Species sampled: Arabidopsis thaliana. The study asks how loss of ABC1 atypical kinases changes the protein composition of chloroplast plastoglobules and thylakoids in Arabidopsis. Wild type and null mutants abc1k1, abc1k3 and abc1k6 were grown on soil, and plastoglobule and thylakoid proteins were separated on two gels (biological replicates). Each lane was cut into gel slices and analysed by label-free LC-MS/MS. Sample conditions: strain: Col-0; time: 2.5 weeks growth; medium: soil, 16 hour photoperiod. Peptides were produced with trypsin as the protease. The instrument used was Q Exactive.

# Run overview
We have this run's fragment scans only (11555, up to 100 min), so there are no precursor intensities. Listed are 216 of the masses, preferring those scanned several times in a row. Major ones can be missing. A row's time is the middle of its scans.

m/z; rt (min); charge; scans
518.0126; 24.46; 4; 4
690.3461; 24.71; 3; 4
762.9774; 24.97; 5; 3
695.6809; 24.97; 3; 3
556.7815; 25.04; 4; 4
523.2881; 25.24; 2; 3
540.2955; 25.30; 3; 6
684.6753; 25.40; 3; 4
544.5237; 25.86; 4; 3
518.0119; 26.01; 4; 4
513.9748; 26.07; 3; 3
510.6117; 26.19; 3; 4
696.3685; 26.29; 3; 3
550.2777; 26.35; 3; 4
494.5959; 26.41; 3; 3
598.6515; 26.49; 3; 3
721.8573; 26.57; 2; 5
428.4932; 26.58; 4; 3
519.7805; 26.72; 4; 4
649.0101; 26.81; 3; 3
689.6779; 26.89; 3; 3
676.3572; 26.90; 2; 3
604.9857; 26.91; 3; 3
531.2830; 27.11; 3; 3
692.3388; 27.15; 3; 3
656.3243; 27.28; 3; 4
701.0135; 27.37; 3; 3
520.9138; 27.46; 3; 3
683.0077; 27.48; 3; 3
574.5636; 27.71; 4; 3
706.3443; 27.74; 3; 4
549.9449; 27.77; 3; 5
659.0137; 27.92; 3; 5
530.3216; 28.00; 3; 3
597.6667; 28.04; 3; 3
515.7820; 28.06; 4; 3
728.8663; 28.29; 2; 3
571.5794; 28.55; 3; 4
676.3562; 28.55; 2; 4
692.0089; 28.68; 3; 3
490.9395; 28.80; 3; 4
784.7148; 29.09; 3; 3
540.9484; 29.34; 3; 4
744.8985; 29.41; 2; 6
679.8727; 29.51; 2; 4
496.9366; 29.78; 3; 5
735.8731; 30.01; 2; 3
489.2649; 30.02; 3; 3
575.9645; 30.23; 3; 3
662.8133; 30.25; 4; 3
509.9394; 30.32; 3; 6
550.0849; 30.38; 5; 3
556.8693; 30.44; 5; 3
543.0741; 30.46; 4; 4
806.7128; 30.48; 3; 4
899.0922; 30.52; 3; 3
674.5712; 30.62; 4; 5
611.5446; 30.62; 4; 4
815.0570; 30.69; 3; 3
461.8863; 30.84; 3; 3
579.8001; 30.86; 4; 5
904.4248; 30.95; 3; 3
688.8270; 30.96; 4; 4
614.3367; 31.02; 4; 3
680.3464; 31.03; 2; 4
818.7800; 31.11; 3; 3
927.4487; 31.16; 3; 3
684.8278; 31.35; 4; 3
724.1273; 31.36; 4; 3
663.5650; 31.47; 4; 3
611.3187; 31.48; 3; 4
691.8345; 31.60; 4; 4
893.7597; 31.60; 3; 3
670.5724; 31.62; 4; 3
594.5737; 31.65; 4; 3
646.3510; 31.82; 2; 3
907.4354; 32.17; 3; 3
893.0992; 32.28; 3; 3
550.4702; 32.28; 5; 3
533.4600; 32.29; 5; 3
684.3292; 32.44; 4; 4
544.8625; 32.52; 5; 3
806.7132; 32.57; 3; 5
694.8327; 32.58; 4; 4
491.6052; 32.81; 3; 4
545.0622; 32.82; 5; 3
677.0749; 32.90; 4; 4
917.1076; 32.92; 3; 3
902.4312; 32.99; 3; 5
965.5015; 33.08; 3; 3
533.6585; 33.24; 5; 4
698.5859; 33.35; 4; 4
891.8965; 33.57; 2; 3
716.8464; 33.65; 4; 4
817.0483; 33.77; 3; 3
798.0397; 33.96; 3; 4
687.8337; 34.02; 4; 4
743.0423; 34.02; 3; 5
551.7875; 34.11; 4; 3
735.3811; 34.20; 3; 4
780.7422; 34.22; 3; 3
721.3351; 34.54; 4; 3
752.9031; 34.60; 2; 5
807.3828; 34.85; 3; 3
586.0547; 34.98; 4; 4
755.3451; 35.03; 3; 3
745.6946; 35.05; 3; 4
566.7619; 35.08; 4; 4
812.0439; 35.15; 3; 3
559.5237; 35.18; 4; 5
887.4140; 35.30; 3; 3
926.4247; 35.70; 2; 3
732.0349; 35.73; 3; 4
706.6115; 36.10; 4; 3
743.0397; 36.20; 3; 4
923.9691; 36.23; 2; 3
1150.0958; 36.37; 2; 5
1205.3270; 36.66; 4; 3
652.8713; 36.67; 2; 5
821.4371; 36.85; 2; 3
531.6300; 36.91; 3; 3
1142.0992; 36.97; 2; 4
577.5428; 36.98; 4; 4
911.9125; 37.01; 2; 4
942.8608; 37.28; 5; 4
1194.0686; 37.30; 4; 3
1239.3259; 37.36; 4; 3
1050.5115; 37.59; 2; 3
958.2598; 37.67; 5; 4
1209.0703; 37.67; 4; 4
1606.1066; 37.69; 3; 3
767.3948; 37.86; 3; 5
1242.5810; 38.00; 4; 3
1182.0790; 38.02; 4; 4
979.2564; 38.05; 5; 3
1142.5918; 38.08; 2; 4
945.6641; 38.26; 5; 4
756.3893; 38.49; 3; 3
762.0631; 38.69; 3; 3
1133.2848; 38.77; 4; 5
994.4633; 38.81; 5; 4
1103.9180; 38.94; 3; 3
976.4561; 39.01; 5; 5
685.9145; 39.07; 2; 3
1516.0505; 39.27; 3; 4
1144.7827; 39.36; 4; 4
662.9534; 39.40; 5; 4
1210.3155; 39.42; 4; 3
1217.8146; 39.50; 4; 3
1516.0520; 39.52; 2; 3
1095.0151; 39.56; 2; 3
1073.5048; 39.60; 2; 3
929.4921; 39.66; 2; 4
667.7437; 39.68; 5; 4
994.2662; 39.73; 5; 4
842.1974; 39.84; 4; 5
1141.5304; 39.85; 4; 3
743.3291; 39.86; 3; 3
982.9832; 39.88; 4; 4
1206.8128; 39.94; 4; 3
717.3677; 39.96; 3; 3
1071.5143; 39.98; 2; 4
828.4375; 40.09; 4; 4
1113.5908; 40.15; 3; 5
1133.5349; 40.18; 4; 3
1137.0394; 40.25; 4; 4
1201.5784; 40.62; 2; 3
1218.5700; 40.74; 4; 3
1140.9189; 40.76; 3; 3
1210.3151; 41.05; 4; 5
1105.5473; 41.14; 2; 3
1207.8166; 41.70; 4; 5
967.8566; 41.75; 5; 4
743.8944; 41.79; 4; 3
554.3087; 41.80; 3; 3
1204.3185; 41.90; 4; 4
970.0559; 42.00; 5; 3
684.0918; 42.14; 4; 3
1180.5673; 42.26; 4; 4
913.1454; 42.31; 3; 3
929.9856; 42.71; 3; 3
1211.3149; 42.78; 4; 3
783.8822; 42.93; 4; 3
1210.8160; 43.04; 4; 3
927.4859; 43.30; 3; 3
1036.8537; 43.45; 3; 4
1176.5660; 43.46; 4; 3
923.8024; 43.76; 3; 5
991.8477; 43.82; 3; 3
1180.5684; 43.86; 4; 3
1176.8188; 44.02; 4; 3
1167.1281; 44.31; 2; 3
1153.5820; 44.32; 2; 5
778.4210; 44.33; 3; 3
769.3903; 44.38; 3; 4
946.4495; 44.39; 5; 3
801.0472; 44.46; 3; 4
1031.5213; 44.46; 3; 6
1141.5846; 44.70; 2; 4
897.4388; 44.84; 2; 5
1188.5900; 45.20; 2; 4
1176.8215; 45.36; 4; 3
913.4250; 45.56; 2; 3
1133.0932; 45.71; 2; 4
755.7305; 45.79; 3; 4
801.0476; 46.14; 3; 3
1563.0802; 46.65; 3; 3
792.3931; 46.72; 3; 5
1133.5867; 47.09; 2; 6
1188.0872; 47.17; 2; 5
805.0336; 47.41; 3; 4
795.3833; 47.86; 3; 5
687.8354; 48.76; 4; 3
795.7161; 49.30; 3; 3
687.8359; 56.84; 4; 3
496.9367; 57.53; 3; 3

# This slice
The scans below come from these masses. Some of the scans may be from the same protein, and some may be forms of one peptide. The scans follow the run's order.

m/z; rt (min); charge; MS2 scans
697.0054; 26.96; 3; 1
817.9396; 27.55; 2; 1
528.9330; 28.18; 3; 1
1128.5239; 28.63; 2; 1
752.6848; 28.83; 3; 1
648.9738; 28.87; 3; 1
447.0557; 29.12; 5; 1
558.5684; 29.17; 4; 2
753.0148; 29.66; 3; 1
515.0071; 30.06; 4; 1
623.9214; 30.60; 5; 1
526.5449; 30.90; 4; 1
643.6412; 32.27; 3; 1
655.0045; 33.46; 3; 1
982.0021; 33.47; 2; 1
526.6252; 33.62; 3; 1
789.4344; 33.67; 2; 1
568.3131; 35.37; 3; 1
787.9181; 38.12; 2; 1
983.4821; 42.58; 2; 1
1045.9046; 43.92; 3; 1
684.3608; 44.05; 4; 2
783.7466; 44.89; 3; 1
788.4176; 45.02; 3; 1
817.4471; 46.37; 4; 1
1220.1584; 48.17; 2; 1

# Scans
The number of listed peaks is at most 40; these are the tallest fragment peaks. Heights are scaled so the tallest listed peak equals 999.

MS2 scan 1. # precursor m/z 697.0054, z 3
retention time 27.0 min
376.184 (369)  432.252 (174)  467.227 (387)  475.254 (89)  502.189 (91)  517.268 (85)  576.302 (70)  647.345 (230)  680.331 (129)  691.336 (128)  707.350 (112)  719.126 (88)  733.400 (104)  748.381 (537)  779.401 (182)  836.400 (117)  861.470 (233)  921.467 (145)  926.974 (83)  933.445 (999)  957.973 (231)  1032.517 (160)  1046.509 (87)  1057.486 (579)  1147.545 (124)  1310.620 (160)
First choice: KTSAEYVYDVPEGW(+31.99)KER (confidence 85%)
From: Thylakoid lumenal 19 kDa protein, chloroplastic (At3g63540, P82658)
Interpreted peaks: 432.252 = y3, 467.227 = y7++, 517.268 = b5, 680.331 = b6, 691.336 = p-NH3+++, 707.350 = y5, 779.401 = b7, 836.400 = y6, 933.445 = y7, 1032.517 = y8, 1057.486 = b9, 1147.545 = y9, 1310.620 = y10

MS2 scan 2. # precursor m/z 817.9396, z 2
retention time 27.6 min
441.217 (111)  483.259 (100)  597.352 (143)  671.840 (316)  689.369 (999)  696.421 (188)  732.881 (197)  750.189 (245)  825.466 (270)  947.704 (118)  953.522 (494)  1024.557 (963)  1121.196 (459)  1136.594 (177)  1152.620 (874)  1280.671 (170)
First choice: VASPQQAQEVH(+15.99)VAVR (confidence 70%)
From: Triosephosphate isomerase, chloroplastic (TIM, Q9SKP6), if the peptide is right
Interpreted peaks: 483.259 = b5, 597.352 = y5, 689.369 = y12++, 696.421 = y6, 732.881 = y13++, 825.466 = y7, 953.522 = y8, 1024.557 = y9, 1152.620 = y10, 1280.671 = y11

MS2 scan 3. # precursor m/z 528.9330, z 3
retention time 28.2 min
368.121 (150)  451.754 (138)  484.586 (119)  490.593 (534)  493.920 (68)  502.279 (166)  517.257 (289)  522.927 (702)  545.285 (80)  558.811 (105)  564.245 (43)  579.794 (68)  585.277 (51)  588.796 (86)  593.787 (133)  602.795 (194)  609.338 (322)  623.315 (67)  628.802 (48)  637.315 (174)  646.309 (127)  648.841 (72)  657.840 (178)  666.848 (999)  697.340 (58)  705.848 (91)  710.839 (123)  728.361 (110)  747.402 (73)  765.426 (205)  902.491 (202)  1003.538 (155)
First choice: DHDTLTHLRDSFK (confidence 99%)
From: Thylakoid lumenal 19 kDa protein, chloroplastic (At3g63540, P82658)
Interpreted peaks: 368.121 = b3, 451.754 = y7++, 490.593 = y12+++, 502.279 = y8++, 522.927 = p-H2O+++, 545.285 = b9++, 558.811 = y9++, 564.245 = b5-H2O, 593.787 = b10-H2O++, 602.795 = b10++, 609.338 = y10++, 637.315 = b11-H2O++, 646.309 = b11++, 657.840 = y11-H2O++, 666.848 = y11++, 710.839 = b12-H2O++, 747.402 = y6-H2O, 765.426 = y6, 902.491 = y7, 1003.538 = y8

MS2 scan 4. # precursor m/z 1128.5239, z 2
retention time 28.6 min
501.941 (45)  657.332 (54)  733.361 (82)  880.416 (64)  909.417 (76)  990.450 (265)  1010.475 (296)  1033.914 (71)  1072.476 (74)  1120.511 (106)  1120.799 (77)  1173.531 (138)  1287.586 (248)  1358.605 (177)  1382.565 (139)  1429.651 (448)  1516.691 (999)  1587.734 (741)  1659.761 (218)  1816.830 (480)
First choice: IYYGTAASAANYGGYGGNSDRK (confidence 99%)
From: Thylakoid lumenal 19 kDa protein, chloroplastic (At3g63540, P82658)
Interpreted peaks: 733.361 = y7, 880.416 = y18++, 990.450 = y20++, 1010.475 = y10, 1173.531 = y11, 1287.586 = y12, 1358.605 = y13, 1429.651 = y14, 1516.691 = y15, 1587.734 = y16, 1816.830 = y19

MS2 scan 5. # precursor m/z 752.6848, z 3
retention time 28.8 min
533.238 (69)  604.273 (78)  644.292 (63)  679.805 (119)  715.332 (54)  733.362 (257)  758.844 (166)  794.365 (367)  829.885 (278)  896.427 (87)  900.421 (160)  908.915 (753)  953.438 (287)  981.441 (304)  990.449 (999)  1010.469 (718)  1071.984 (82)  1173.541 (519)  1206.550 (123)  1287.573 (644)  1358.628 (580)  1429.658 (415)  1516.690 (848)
The same neutral mass as scan 4, in a different charge state and at about the same time. Recurring here: that scan's y7, y10, y11, y12, y13, y14, y15 and y20++.
First choice: IYYGTAASAANYGGYGGNSDRK (confidence 99%)
From: Thylakoid lumenal 19 kDa protein, chloroplastic (At3g63540, P82658)
Interpreted peaks: 644.292 = y12++, 679.805 = y13++, 715.332 = y14++, 733.362 = y7, 758.844 = y15++, 794.365 = y16++, 829.885 = y17++, 896.427 = y8, 900.421 = y19-NH3++, 908.915 = y19++, 953.438 = y9, 981.441 = y20-H2O++, 990.449 = y20++, 1010.469 = y10, 1071.984 = y21++, 1173.541 = y11, 1287.573 = y12, 1358.628 = y13, 1429.658 = y14, 1516.690 = y15

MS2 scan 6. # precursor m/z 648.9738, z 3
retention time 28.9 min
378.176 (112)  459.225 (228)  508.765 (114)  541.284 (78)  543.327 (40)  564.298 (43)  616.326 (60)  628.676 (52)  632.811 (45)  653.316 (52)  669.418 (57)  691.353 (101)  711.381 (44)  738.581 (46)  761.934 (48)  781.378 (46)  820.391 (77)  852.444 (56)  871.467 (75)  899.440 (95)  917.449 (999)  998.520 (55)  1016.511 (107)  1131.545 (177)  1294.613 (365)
First choice: TSAEYVYDVPEGW(+15.99)KER (confidence 35%)
From: Thylakoid lumenal 19 kDa protein, chloroplastic (At3g63540, P82658), if the peptide is right
Interpreted peaks: 459.225 = y7++, 508.765 = y8++, 616.326 = y4-H2O, 691.353 = y5, 820.391 = y6, 899.440 = y7-H2O, 917.449 = y7, 998.520 = y8-H2O, 1016.511 = y8, 1131.545 = y9, 1294.613 = y10

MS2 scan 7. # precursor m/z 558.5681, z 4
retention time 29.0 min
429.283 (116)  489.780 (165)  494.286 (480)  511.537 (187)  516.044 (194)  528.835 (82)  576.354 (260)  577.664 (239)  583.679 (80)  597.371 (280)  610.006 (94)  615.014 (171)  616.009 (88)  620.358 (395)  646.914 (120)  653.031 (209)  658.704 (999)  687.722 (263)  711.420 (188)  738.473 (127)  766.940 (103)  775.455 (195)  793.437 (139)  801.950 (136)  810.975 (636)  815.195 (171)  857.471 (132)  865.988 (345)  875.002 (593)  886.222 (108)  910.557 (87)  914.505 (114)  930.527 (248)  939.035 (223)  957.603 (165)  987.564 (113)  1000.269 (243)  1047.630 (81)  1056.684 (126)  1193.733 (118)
First choice: VASPQQAQEVHVAVRGWLKK (confidence 99%)
From: Triosephosphate isomerase, chloroplastic (TIM, Q9SKP6)
Interpreted peaks: 494.286 = y17++++, 516.044 = y18++++, 528.835 = y9++, 583.679 = y15+++, 597.371 = y10++, 646.914 = y11++, 653.031 = b18+++, 658.704 = y17+++, 687.722 = y18+++, 711.420 = y12++, 766.940 = y13-NH3++, 775.455 = y13++, 810.975 = y14++, 865.988 = y15-H2O++, 875.002 = y15++, 930.527 = y16-NH3++, 939.035 = y16++, 957.603 = y8, 987.564 = y17++, 1056.684 = y9, 1193.733 = y10

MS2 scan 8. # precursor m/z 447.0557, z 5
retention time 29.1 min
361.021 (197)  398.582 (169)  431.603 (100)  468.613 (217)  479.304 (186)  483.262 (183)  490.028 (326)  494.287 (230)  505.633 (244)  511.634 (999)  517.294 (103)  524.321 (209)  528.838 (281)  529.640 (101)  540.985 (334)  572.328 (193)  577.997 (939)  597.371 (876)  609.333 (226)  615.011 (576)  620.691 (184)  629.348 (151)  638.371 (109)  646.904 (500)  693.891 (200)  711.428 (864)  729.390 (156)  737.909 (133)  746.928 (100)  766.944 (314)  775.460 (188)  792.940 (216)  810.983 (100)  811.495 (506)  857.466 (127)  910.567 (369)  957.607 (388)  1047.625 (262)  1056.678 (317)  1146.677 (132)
The same neutral mass as scan 7, in a different charge state and at about the same time. Shared peaks include scan 7's y8, y9, y9++, y10++, y11++, y12++, y13++ and y14++.
First choice: VASPQQAQEVHVAVRGWLKK (confidence 90%)
From: Triosephosphate isomerase, chloroplastic (TIM, Q9SKP6)
Interpreted peaks: 398.582 = y10+++, 431.603 = y11+++, 479.304 = y8++, 483.262 = b5, 517.294 = y13+++, 528.838 = y9++, 540.985 = y14+++, 597.371 = y10++, 646.904 = y11++, 711.428 = y12++, 766.944 = y13-NH3++, 775.460 = y13++, 810.983 = y14++, 957.607 = y8, 1056.678 = y9

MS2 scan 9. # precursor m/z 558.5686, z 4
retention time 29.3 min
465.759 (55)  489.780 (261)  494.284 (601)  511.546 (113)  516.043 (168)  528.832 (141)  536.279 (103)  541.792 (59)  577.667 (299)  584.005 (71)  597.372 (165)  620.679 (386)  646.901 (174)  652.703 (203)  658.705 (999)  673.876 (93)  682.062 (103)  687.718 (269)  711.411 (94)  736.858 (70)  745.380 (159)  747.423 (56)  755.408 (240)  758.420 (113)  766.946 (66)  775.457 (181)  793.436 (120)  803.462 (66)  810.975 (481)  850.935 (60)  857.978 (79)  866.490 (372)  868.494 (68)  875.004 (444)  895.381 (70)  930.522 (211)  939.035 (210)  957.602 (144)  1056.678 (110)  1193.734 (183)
Same precursor as scan 7 and at about the same time. The peaks in common include that scan's y13++, y14++, y15++, y16++, y17+++, y17++++, y18+++ and y18++++.
First choice: VASPQQAQEVHVAVRGWLKK (confidence 99%)
From: Triosephosphate isomerase, chloroplastic (TIM, Q9SKP6)
Interpreted peaks: 494.284 = y17++++, 516.043 = y18++++, 528.832 = y9++, 597.372 = y10++, 646.901 = y11++, 658.705 = y17+++, 687.718 = y18+++, 766.946 = y13-NH3++, 775.457 = y13++, 810.975 = y14++, 866.490 = y15-NH3++, 875.004 = y15++, 930.522 = y16-NH3++, 939.035 = y16++, 957.602 = y8, 1056.678 = y9, 1193.734 = y10

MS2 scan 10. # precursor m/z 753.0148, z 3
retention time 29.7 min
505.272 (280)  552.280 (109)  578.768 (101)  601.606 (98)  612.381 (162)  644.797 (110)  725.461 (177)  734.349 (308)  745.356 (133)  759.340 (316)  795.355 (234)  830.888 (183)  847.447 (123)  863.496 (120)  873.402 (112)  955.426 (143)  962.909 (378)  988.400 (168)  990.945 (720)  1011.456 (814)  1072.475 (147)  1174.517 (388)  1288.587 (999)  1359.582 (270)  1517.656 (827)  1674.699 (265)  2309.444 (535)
Relative to scan 4, this peptide measures about 0.99 Da heavier. Moved by the same mass: that scan's y7 to 734.349, y10 to 1011.456, y11 to 1174.517, y13 to 1359.582, y15 to 1517.656.
First choice: IYYGTAASAANYGGYGGN(+0.98)SDRK (confidence 85%)
From: Thylakoid lumenal 19 kDa protein, chloroplastic (At3g63540, P82658)
Interpreted peaks: 505.272 = y4, 734.349 = y7, 759.340 = y15++, 990.945 = y20++, 1011.456 = y10, 1072.475 = y21++, 1174.517 = y11, 1359.582 = y13, 1517.656 = y15

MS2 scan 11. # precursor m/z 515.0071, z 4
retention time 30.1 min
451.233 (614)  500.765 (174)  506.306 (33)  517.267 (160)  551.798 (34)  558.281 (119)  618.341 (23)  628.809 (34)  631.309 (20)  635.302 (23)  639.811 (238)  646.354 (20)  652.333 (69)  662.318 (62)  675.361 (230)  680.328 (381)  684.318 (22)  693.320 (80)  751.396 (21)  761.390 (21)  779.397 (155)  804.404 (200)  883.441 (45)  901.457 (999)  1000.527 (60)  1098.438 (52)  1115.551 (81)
Compared with scan 1, this peptide measures about 32.00 Da lighter. The peaks in common include that scan's b5, b6 and b7. Moved by the same mass, divided by the ion's charge: scan 1's y5 to 675.361, y6 to 804.404, y7 to 901.457, y7++ to 451.233, y8 to 1000.527.
First choice: KTSAEYVYDVPEGWKER (confidence 99%)
From: Thylakoid lumenal 19 kDa protein, chloroplastic (At3g63540, P82658)
Interpreted peaks: 451.233 = y7++, 500.765 = y8++, 517.267 = b5, 558.281 = y9++, 618.341 = y4, 639.811 = y10++, 652.333 = a6, 662.318 = b6-H2O, 675.361 = y5, 680.328 = b6, 761.390 = b7-H2O, 779.397 = b7, 804.404 = y6, 883.441 = y7-H2O, 901.457 = y7, 1000.527 = y8, 1115.551 = y9

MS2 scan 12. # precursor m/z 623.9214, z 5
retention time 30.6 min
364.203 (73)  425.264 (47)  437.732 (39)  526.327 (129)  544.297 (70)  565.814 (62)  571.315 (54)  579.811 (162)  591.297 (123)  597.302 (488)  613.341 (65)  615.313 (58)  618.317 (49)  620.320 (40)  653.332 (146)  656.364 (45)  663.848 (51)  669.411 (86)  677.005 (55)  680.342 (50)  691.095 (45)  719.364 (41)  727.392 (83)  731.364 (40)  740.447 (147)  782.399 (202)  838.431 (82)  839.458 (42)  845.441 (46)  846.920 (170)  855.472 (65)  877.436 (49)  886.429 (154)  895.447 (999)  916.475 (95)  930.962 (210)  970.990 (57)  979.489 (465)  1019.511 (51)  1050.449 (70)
First choice: NKLYAHFVNAPAPEWNRDHDTLTHLR (confidence 90%)
From: a variant or close relative of Thylakoid lumenal 19 kDa protein, chloroplastic (At3g63540, P82658)
Interpreted peaks: 364.203 = b6++, 425.264 = y3, 437.732 = b7++, 544.297 = b9++, 579.811 = b10++, 597.302 = y14+++, 618.317 = b16+++, 620.320 = p-H2O^5, 653.332 = y16+++, 663.848 = b12++, 677.005 = y17+++, 680.342 = y11-H2O++, 727.392 = b6, 740.447 = y6, 782.399 = y12++, 846.920 = y13++, 855.472 = y7, 886.429 = y14-H2O++, 895.447 = y14++, 930.962 = y15++, 970.990 = y16-NH3++, 979.489 = y16++

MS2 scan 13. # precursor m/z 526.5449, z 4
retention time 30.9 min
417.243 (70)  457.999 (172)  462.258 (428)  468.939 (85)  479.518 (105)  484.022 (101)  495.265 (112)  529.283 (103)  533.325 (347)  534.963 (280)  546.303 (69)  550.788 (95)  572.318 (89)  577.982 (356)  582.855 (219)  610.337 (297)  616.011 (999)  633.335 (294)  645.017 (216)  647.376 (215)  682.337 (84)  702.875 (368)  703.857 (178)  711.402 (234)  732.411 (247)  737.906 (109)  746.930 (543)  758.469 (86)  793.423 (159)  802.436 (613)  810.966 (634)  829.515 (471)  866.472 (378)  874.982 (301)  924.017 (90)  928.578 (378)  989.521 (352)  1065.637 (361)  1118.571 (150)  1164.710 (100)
Relative to scan 8, the neutral mass is about 128.09 Da lighter. Shifted by that mass, divided by the ion's charge: that scan's y8 to 829.515 (y7 here), y9 to 928.578 (y8 here), y10++ to 533.325 (y9++ here), y11++ to 582.855 (y10++ here), y12++ to 647.376 (y11++ here).
First choice: VASPQQAQEVHVAVRGWLK (confidence 99%)
From: Triosephosphate isomerase, chloroplastic (TIM, Q9SKP6)
Interpreted peaks: 462.258 = y16++++, 484.022 = y17++++, 533.325 = y9++, 582.855 = y10++, 616.011 = y16+++, 645.017 = y17+++, 647.376 = y11++, 711.402 = y12++, 737.906 = y13-H2O++, 746.930 = y13++, 758.469 = y6, 802.436 = y14-NH3++, 810.966 = y14++, 829.515 = y7, 866.472 = y15-NH3++, 874.982 = y15++, 928.578 = y8, 1065.637 = y9, 1164.710 = y10
Likely interfering peptide: AVSSLEWAVSEGKGR, 3+, precursor 525.95. Ions: 546.303 = y5, 633.335 = y6, 989.521 = y9, 1118.571 = y10

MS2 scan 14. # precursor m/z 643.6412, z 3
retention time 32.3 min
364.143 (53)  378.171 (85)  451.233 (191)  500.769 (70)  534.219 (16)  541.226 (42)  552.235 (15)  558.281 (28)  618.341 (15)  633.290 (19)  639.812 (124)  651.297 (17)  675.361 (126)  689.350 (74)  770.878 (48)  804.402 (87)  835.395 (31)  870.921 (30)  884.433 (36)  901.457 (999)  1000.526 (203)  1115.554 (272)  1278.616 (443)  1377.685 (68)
Against scan 11, the neutral mass is about 128.10 Da lighter. Shared peaks include that scan's y6, y7, y7++, y8, y8++, y9, y9++ and y10++. Shifted by that mass: that scan's b6 to 552.235 (b5 here), b7 to 651.297 (b6 here).
First choice: TSAEYVYDVPEGWKER (confidence 99%)
From: Thylakoid lumenal 19 kDa protein, chloroplastic (At3g63540, P82658)
Interpreted peaks: 451.233 = y7++, 500.769 = y8++, 534.219 = b5-H2O, 552.235 = b5, 558.281 = y9++, 618.341 = y4, 633.290 = b6-H2O, 639.812 = y10++, 651.297 = b6, 675.361 = y5, 689.350 = y11++, 770.878 = y12++, 804.402 = y6, 835.395 = y13++, 870.921 = y14++, 884.433 = y7-NH3, 901.457 = y7, 1000.526 = y8, 1115.554 = y9, 1278.616 = y10, 1377.685 = y11

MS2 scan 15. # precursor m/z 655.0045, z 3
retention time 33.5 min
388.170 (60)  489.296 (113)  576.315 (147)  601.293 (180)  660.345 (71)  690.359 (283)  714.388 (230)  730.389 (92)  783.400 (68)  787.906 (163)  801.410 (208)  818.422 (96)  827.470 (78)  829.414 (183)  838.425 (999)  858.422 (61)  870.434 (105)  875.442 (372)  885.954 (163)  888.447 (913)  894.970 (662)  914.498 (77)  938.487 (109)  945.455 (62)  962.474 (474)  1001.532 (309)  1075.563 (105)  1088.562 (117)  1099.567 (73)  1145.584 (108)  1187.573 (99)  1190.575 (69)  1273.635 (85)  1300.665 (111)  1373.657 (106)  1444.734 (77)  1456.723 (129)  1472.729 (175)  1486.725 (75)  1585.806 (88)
First choice: SSLTDRIDISGQNSWVGK (confidence 99%)
From: Triosephosphate isomerase, chloroplastic (TIM, Q9SKP6)
Interpreted peaks: 576.315 = y5, 690.359 = y6, 730.389 = y13++, 787.906 = y14++, 818.422 = y7, 829.414 = y15-H2O++, 838.425 = y15++, 858.422 = y8-NH3, 870.434 = b8-H2O, 875.442 = y8, 885.954 = y16-H2O++, 888.447 = b8, 894.970 = y16++, 938.487 = y17++, 945.455 = y9-NH3, 962.474 = y9, 1001.532 = b9, 1075.563 = y10, 1088.562 = b10, 1145.584 = b11, 1190.575 = y11, 1273.635 = b12, 1456.723 = b14-H2O

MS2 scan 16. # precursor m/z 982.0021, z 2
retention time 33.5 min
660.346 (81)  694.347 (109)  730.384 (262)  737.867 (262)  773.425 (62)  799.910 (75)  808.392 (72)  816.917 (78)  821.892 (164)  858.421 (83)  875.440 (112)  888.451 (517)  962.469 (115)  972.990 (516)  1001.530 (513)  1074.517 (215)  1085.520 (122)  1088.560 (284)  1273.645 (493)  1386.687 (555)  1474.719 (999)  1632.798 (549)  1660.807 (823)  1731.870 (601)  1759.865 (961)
Same neutral mass as scan 15, at another charge and at about the same time. Recurring here: scan 15's b8, b9, b10, b12, y8, y9 and y13++.
First choice: SSLTDRIDISGQNSWVGK (confidence 99%)
From: Triosephosphate isomerase, chloroplastic (TIM, Q9SKP6)
Interpreted peaks: 694.347 = b13++, 730.384 = y13++, 737.867 = b14++, 773.425 = b7, 821.892 = b15-H2O++, 858.421 = y8-NH3, 875.440 = y8, 888.451 = b8, 962.469 = y9, 972.990 = p-H2O++, 1001.530 = b9, 1088.560 = b10, 1273.645 = b12, 1474.719 = b14, 1632.798 = a15, 1660.807 = b15, 1731.870 = a16, 1759.865 = b16

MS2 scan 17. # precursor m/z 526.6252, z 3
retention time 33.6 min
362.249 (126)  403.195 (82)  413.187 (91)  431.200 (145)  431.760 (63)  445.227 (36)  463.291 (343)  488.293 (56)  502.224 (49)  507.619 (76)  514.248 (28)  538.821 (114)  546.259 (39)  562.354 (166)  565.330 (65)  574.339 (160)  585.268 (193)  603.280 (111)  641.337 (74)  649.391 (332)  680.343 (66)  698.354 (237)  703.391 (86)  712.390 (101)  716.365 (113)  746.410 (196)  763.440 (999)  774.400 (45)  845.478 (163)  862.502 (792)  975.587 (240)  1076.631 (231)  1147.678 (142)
First choice: GPEFATIVNSVTSKK (confidence 99%)
From: Triosephosphate isomerase, chloroplastic (TIM, Q9SKP6)
Interpreted peaks: 413.187 = b4-H2O, 431.200 = b4, 431.760 = y8++, 463.291 = y4, 488.293 = y9++, 502.224 = b5, 507.619 = y14+++, 538.821 = y10++, 546.259 = int. PEFAT, 562.354 = y5, 565.330 = y11-H2O++, 574.339 = y11++, 585.268 = b6-H2O, 603.280 = b6, 649.391 = y6, 698.354 = b7-H2O, 703.391 = y13-H2O++, 712.390 = y13++, 716.365 = b7, 746.410 = y7-NH3, 763.440 = y7, 845.478 = y8-NH3, 862.502 = y8, 975.587 = y9, 1076.631 = y10, 1147.678 = y11

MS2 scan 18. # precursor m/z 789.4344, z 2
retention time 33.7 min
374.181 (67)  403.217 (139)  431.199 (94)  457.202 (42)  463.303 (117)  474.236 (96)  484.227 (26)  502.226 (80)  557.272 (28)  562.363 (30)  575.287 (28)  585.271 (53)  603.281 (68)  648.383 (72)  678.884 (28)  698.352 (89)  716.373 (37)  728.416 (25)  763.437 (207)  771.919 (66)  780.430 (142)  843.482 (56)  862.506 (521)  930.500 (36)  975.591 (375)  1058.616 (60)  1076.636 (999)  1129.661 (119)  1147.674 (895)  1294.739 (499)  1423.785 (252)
Same neutral mass as scan 17, at another charge and at about the same time. The peaks in common include that scan's b6, b7, y5, y7, y8, y9, y10 and y11.
First choice: GPEFATIVNSVTSKK (confidence 99%)
From: Triosephosphate isomerase, chloroplastic (TIM, Q9SKP6)
Interpreted peaks: 431.199 = b4, 474.236 = a5, 484.227 = b5-H2O, 502.226 = b5, 562.363 = y5, 575.287 = a6, 585.271 = b6-H2O, 603.281 = b6, 698.352 = b7-H2O, 716.373 = b7, 763.437 = y7, 780.430 = p-H2O++, 862.506 = y8, 975.591 = y9, 1058.616 = y10-H2O, 1076.636 = y10, 1129.661 = y11-H2O, 1147.674 = y11, 1294.739 = y12, 1423.785 = y13

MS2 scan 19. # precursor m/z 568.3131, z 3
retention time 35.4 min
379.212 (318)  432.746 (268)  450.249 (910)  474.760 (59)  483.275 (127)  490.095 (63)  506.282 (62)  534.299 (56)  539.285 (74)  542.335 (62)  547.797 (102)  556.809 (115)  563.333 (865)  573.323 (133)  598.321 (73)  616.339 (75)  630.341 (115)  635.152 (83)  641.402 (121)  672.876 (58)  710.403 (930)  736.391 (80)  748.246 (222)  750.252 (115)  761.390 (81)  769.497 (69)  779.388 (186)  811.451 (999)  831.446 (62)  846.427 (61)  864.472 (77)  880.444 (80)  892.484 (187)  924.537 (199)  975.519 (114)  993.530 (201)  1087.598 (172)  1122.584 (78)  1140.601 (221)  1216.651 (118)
First choice: KTEKEYLTFLAGFR (confidence 99%)
From: Thylakoid lumenal 19 kDa protein, chloroplastic (At3g63540, P82658)
Interpreted peaks: 379.212 = y3, 450.249 = y4, 534.299 = int. KEYL, 563.333 = y5, 598.321 = b5-H2O, 616.339 = b5, 672.876 = y11++, 710.403 = y6, 761.390 = b6-H2O, 811.451 = y7, 892.484 = b7, 924.537 = y8, 975.519 = b8-H2O, 993.530 = b8, 1087.598 = y9, 1122.584 = b9-H2O, 1140.601 = b9, 1216.651 = y10

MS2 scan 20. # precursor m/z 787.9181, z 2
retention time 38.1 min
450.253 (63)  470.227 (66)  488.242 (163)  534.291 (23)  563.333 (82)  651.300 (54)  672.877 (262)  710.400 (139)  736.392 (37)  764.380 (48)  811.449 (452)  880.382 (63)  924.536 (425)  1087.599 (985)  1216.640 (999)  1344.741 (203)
Against scan 19, this peptide measures about 128.10 Da lighter. Shared peaks include that scan's y4, y5, y6, y7, y8, y9, y10 and y11++. Moved by the same mass: that scan's b5 to 488.242 (b4 here), b7 to 764.380 (b6 here).
First choice: TEKEYLTFLAGFR (confidence 99%)
From: Thylakoid lumenal 19 kDa protein, chloroplastic (At3g63540, P82658)
Interpreted peaks: 450.253 = y4, 470.227 = b4-H2O, 488.242 = b4, 534.291 = int. KEYL, 563.333 = y5, 651.300 = b5, 672.877 = y11++, 710.400 = y6, 736.392 = a6, 764.380 = b6, 811.449 = y7, 924.536 = y8, 1087.599 = y9, 1216.640 = y10, 1344.741 = y11

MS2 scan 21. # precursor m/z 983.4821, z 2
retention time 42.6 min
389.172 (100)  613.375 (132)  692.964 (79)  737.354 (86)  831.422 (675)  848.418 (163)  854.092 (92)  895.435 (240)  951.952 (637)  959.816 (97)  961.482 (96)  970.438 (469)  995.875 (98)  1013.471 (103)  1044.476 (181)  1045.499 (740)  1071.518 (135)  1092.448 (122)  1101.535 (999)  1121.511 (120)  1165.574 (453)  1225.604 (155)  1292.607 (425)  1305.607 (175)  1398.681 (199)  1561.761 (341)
First choice: no reliable match

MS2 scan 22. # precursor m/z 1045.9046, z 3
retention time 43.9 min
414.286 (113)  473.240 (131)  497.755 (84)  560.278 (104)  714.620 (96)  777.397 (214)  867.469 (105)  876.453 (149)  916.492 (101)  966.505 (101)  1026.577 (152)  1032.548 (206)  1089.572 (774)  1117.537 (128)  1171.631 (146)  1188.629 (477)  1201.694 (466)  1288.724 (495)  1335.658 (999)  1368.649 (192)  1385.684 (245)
First choice: VAGGLTLEHPLISPFIDSVVGGVDTVM(+15.99)GLPK at M+1 (confidence 50%) or VAGGLTLEHPLISPFIDSVVGGVDTVMGLP(+15.99)K at M+1 (confidence 5%)
From: Maf-like protein (At5g66550, A0A1P8BDL4), if the peptide is right
Interpreted peaks (top candidate): 473.240 = int. PFID, 876.453 = y8, 1032.548 = y10, 1089.572 = y11, 1188.629 = y12, 1201.694 = b12, 1288.724 = b13

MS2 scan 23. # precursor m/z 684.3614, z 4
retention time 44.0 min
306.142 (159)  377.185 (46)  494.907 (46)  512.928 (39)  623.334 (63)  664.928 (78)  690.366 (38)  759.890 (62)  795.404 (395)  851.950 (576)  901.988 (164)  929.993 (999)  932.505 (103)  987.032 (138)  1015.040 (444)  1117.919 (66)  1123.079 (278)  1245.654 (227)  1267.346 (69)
First choice: AAYALSEGLGVIAC(+57.02)IGEKLEEREAGK (confidence 90%)
From: Triosephosphate isomerase, chloroplastic (TIM, Q9SKP6)
Interpreted peaks: 306.142 = b3, 377.185 = b4, 623.334 = y11++, 759.890 = y13++, 795.404 = y14++, 851.950 = y15++, 929.993 = y17++, 1015.040 = y19++, 1123.079 = y21++, 1245.654 = y11

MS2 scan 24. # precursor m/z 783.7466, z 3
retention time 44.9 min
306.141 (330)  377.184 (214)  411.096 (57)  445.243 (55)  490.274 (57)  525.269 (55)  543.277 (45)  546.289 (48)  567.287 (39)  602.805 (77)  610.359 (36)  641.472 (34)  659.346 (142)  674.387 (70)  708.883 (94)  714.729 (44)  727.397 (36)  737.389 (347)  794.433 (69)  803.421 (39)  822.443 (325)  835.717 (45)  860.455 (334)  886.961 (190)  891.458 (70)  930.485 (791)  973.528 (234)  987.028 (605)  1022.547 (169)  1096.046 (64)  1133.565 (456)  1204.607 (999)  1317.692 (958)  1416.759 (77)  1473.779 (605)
Against scan 23, the neutral mass is about 385.20 Da lighter. Recurring here: that scan's b3 and b4. Moved by the same mass, divided by the ion's charge: that scan's y11 to 860.455 (y7 here), y13++ to 567.287 (y9++ here), y14++ to 602.805 (y10++ here), y15++ to 659.346 (y11++ here), y17++ to 737.389 (y13++ here).
First choice: AAYALSEGLGVIAC(+57.02)IGEKLEER (confidence 99%)
From: Triosephosphate isomerase, chloroplastic (TIM, Q9SKP6)
Interpreted peaks: 306.141 = b3, 377.184 = b4, 490.274 = b5, 546.289 = y4, 567.287 = y9++, 602.805 = y10++, 659.346 = y11++, 674.387 = y5, 708.883 = y12++, 737.389 = y13++, 803.421 = y6, 822.443 = y15++, 860.455 = y7, 886.961 = y16++, 930.485 = y17++, 973.528 = y8, 987.028 = y18++, 1022.547 = y19++, 1133.565 = y9, 1204.607 = y10, 1317.692 = y11, 1416.759 = y12, 1473.779 = y13

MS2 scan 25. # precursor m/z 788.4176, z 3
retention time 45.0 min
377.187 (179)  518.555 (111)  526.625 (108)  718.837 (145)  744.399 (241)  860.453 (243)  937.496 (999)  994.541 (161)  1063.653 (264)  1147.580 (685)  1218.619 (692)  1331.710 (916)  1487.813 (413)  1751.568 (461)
First choice: AAYALSEGLGVIAC(+71.04)IGEKLEER (confidence 40%)
From: Triosephosphate isomerase, chloroplastic (TIM, Q9SKP6), if the peptide is right
Interpreted peaks: 377.187 = b4, 744.399 = y13++, 860.453 = y7, 937.496 = y17++, 1147.580 = y9, 1218.619 = y10, 1331.710 = y11, 1487.813 = y13

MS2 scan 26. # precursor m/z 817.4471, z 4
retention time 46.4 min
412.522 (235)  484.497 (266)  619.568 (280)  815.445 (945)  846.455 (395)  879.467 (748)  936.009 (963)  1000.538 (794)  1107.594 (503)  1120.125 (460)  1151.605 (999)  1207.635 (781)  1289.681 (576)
First choice: DVILNNLALSDVELQDLIAGADKVVSEERK (confidence 60%)
From: Thylakoid lumenal 19 kDa protein, chloroplastic (At3g63540, P82658), if the peptide is right
Interpreted peaks: 815.445 = y15++, 846.455 = y7, 879.467 = y16++, 936.009 = y17++, 1000.538 = y18++, 1107.594 = y20++, 1151.605 = b11-NH3, 1207.635 = y22++

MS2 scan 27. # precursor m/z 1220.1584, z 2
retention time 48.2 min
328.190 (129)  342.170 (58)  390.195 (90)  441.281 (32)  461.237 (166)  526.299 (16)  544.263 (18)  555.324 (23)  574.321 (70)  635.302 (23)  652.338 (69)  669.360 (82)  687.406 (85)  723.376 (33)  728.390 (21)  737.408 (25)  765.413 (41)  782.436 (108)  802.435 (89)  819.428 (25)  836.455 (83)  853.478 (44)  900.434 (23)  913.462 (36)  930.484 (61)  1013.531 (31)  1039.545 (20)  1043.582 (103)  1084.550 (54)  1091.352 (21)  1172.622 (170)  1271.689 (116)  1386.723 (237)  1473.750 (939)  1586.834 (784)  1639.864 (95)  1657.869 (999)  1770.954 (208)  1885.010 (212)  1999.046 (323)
First choice: DVILNNLALSDVELQDLIAGADK (confidence 99%)
From: Thylakoid lumenal 19 kDa protein, chloroplastic (At3g63540, P82658)
Interpreted peaks: 328.190 = b3, 390.195 = y4, 461.237 = y5, 574.321 = y6, 652.338 = b6-NH3, 669.360 = b6, 687.406 = y7, 765.413 = b7-NH3, 782.436 = b7, 802.435 = y8, 836.455 = b8-NH3, 853.478 = b8, 913.462 = y9-NH3, 930.484 = y9, 1043.582 = y10, 1172.622 = y11, 1271.689 = y12, 1386.723 = y13, 1473.750 = y14, 1586.834 = y15, 1639.864 = y16-H2O, 1657.869 = y16, 1770.954 = y17, 1885.010 = y18, 1999.046 = y19

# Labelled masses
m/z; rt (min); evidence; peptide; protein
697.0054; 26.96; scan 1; KTSAEYVYDVPEGW(+31.99)KER; At3g63540
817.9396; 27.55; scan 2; VASPQQAQEVH(+15.99)VAVR (uncertain); TIM, if the peptide is right
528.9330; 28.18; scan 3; DHDTLTHLRDSFK; At3g63540
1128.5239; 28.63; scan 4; IYYGTAASAANYGGYGGNSDRK; At3g63540
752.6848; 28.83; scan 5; IYYGTAASAANYGGYGGNSDRK; At3g63540
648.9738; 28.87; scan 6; TSAEYVYDVPEGW(+15.99)KER (only a guess); At3g63540, if the peptide is right
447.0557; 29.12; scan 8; VASPQQAQEVHVAVRGWLKK; TIM
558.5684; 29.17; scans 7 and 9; VASPQQAQEVHVAVRGWLKK; TIM
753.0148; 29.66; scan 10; IYYGTAASAANYGGYGGN(+0.98)SDRK; At3g63540
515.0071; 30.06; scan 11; KTSAEYVYDVPEGWKER; At3g63540
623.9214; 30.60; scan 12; NKLYAHFVNAPAPEWNRDHDTLTHLR; a variant or close relative of At3g63540
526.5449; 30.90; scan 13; VASPQQAQEVHVAVRGWLK; TIM
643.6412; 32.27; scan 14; TSAEYVYDVPEGWKER; At3g63540
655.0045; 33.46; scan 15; SSLTDRIDISGQNSWVGK; TIM
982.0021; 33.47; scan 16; SSLTDRIDISGQNSWVGK; TIM
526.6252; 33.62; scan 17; GPEFATIVNSVTSKK; TIM
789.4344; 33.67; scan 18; GPEFATIVNSVTSKK; TIM
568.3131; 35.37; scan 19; KTEKEYLTFLAGFR; At3g63540
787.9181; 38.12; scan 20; TEKEYLTFLAGFR; At3g63540
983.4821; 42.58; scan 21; no label; -
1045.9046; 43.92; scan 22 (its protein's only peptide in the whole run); VAGGLTLEHPLISPFIDSVVGGVDTVM(+15.99)GLPK at M+1 (uncertain); Maf-like protein (A0A1P8BDL4), if the peptide is right (rests on one peptide)
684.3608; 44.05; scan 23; AAYALSEGLGVIAC(+57.02)IGEKLEEREAGK; TIM
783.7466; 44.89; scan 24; AAYALSEGLGVIAC(+57.02)IGEKLEER; TIM
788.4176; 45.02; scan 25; AAYALSEGLGVIAC(+71.04)IGEKLEER (only a guess); TIM, if the peptide is right
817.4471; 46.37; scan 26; DVILNNLALSDVELQDLIAGADKVVSEERK (uncertain); At3g63540, if the peptide is right
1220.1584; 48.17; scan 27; DVILNNLALSDVELQDLIAGADK; At3g63540

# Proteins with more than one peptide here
- Scans 1, 3, 4, 5, 10, 11, 12, 14, 19, 20 and 27: 8 peptides of Thylakoid lumenal 19 kDa protein, chloroplastic (At3g63540, P82658) or of its close relatives. Scans 6 and 26 may belong here too.
- Scans 7, 8, 9, 13, 15, 16, 17, 18, 23 and 24: 6 peptides of Triosephosphate isomerase, chloroplastic (TIM, Q9SKP6). These scans cover residues 113-130, 173-198, 235-254 and 298-312 of its 315 residues. Scans 2 and 25 may belong here too.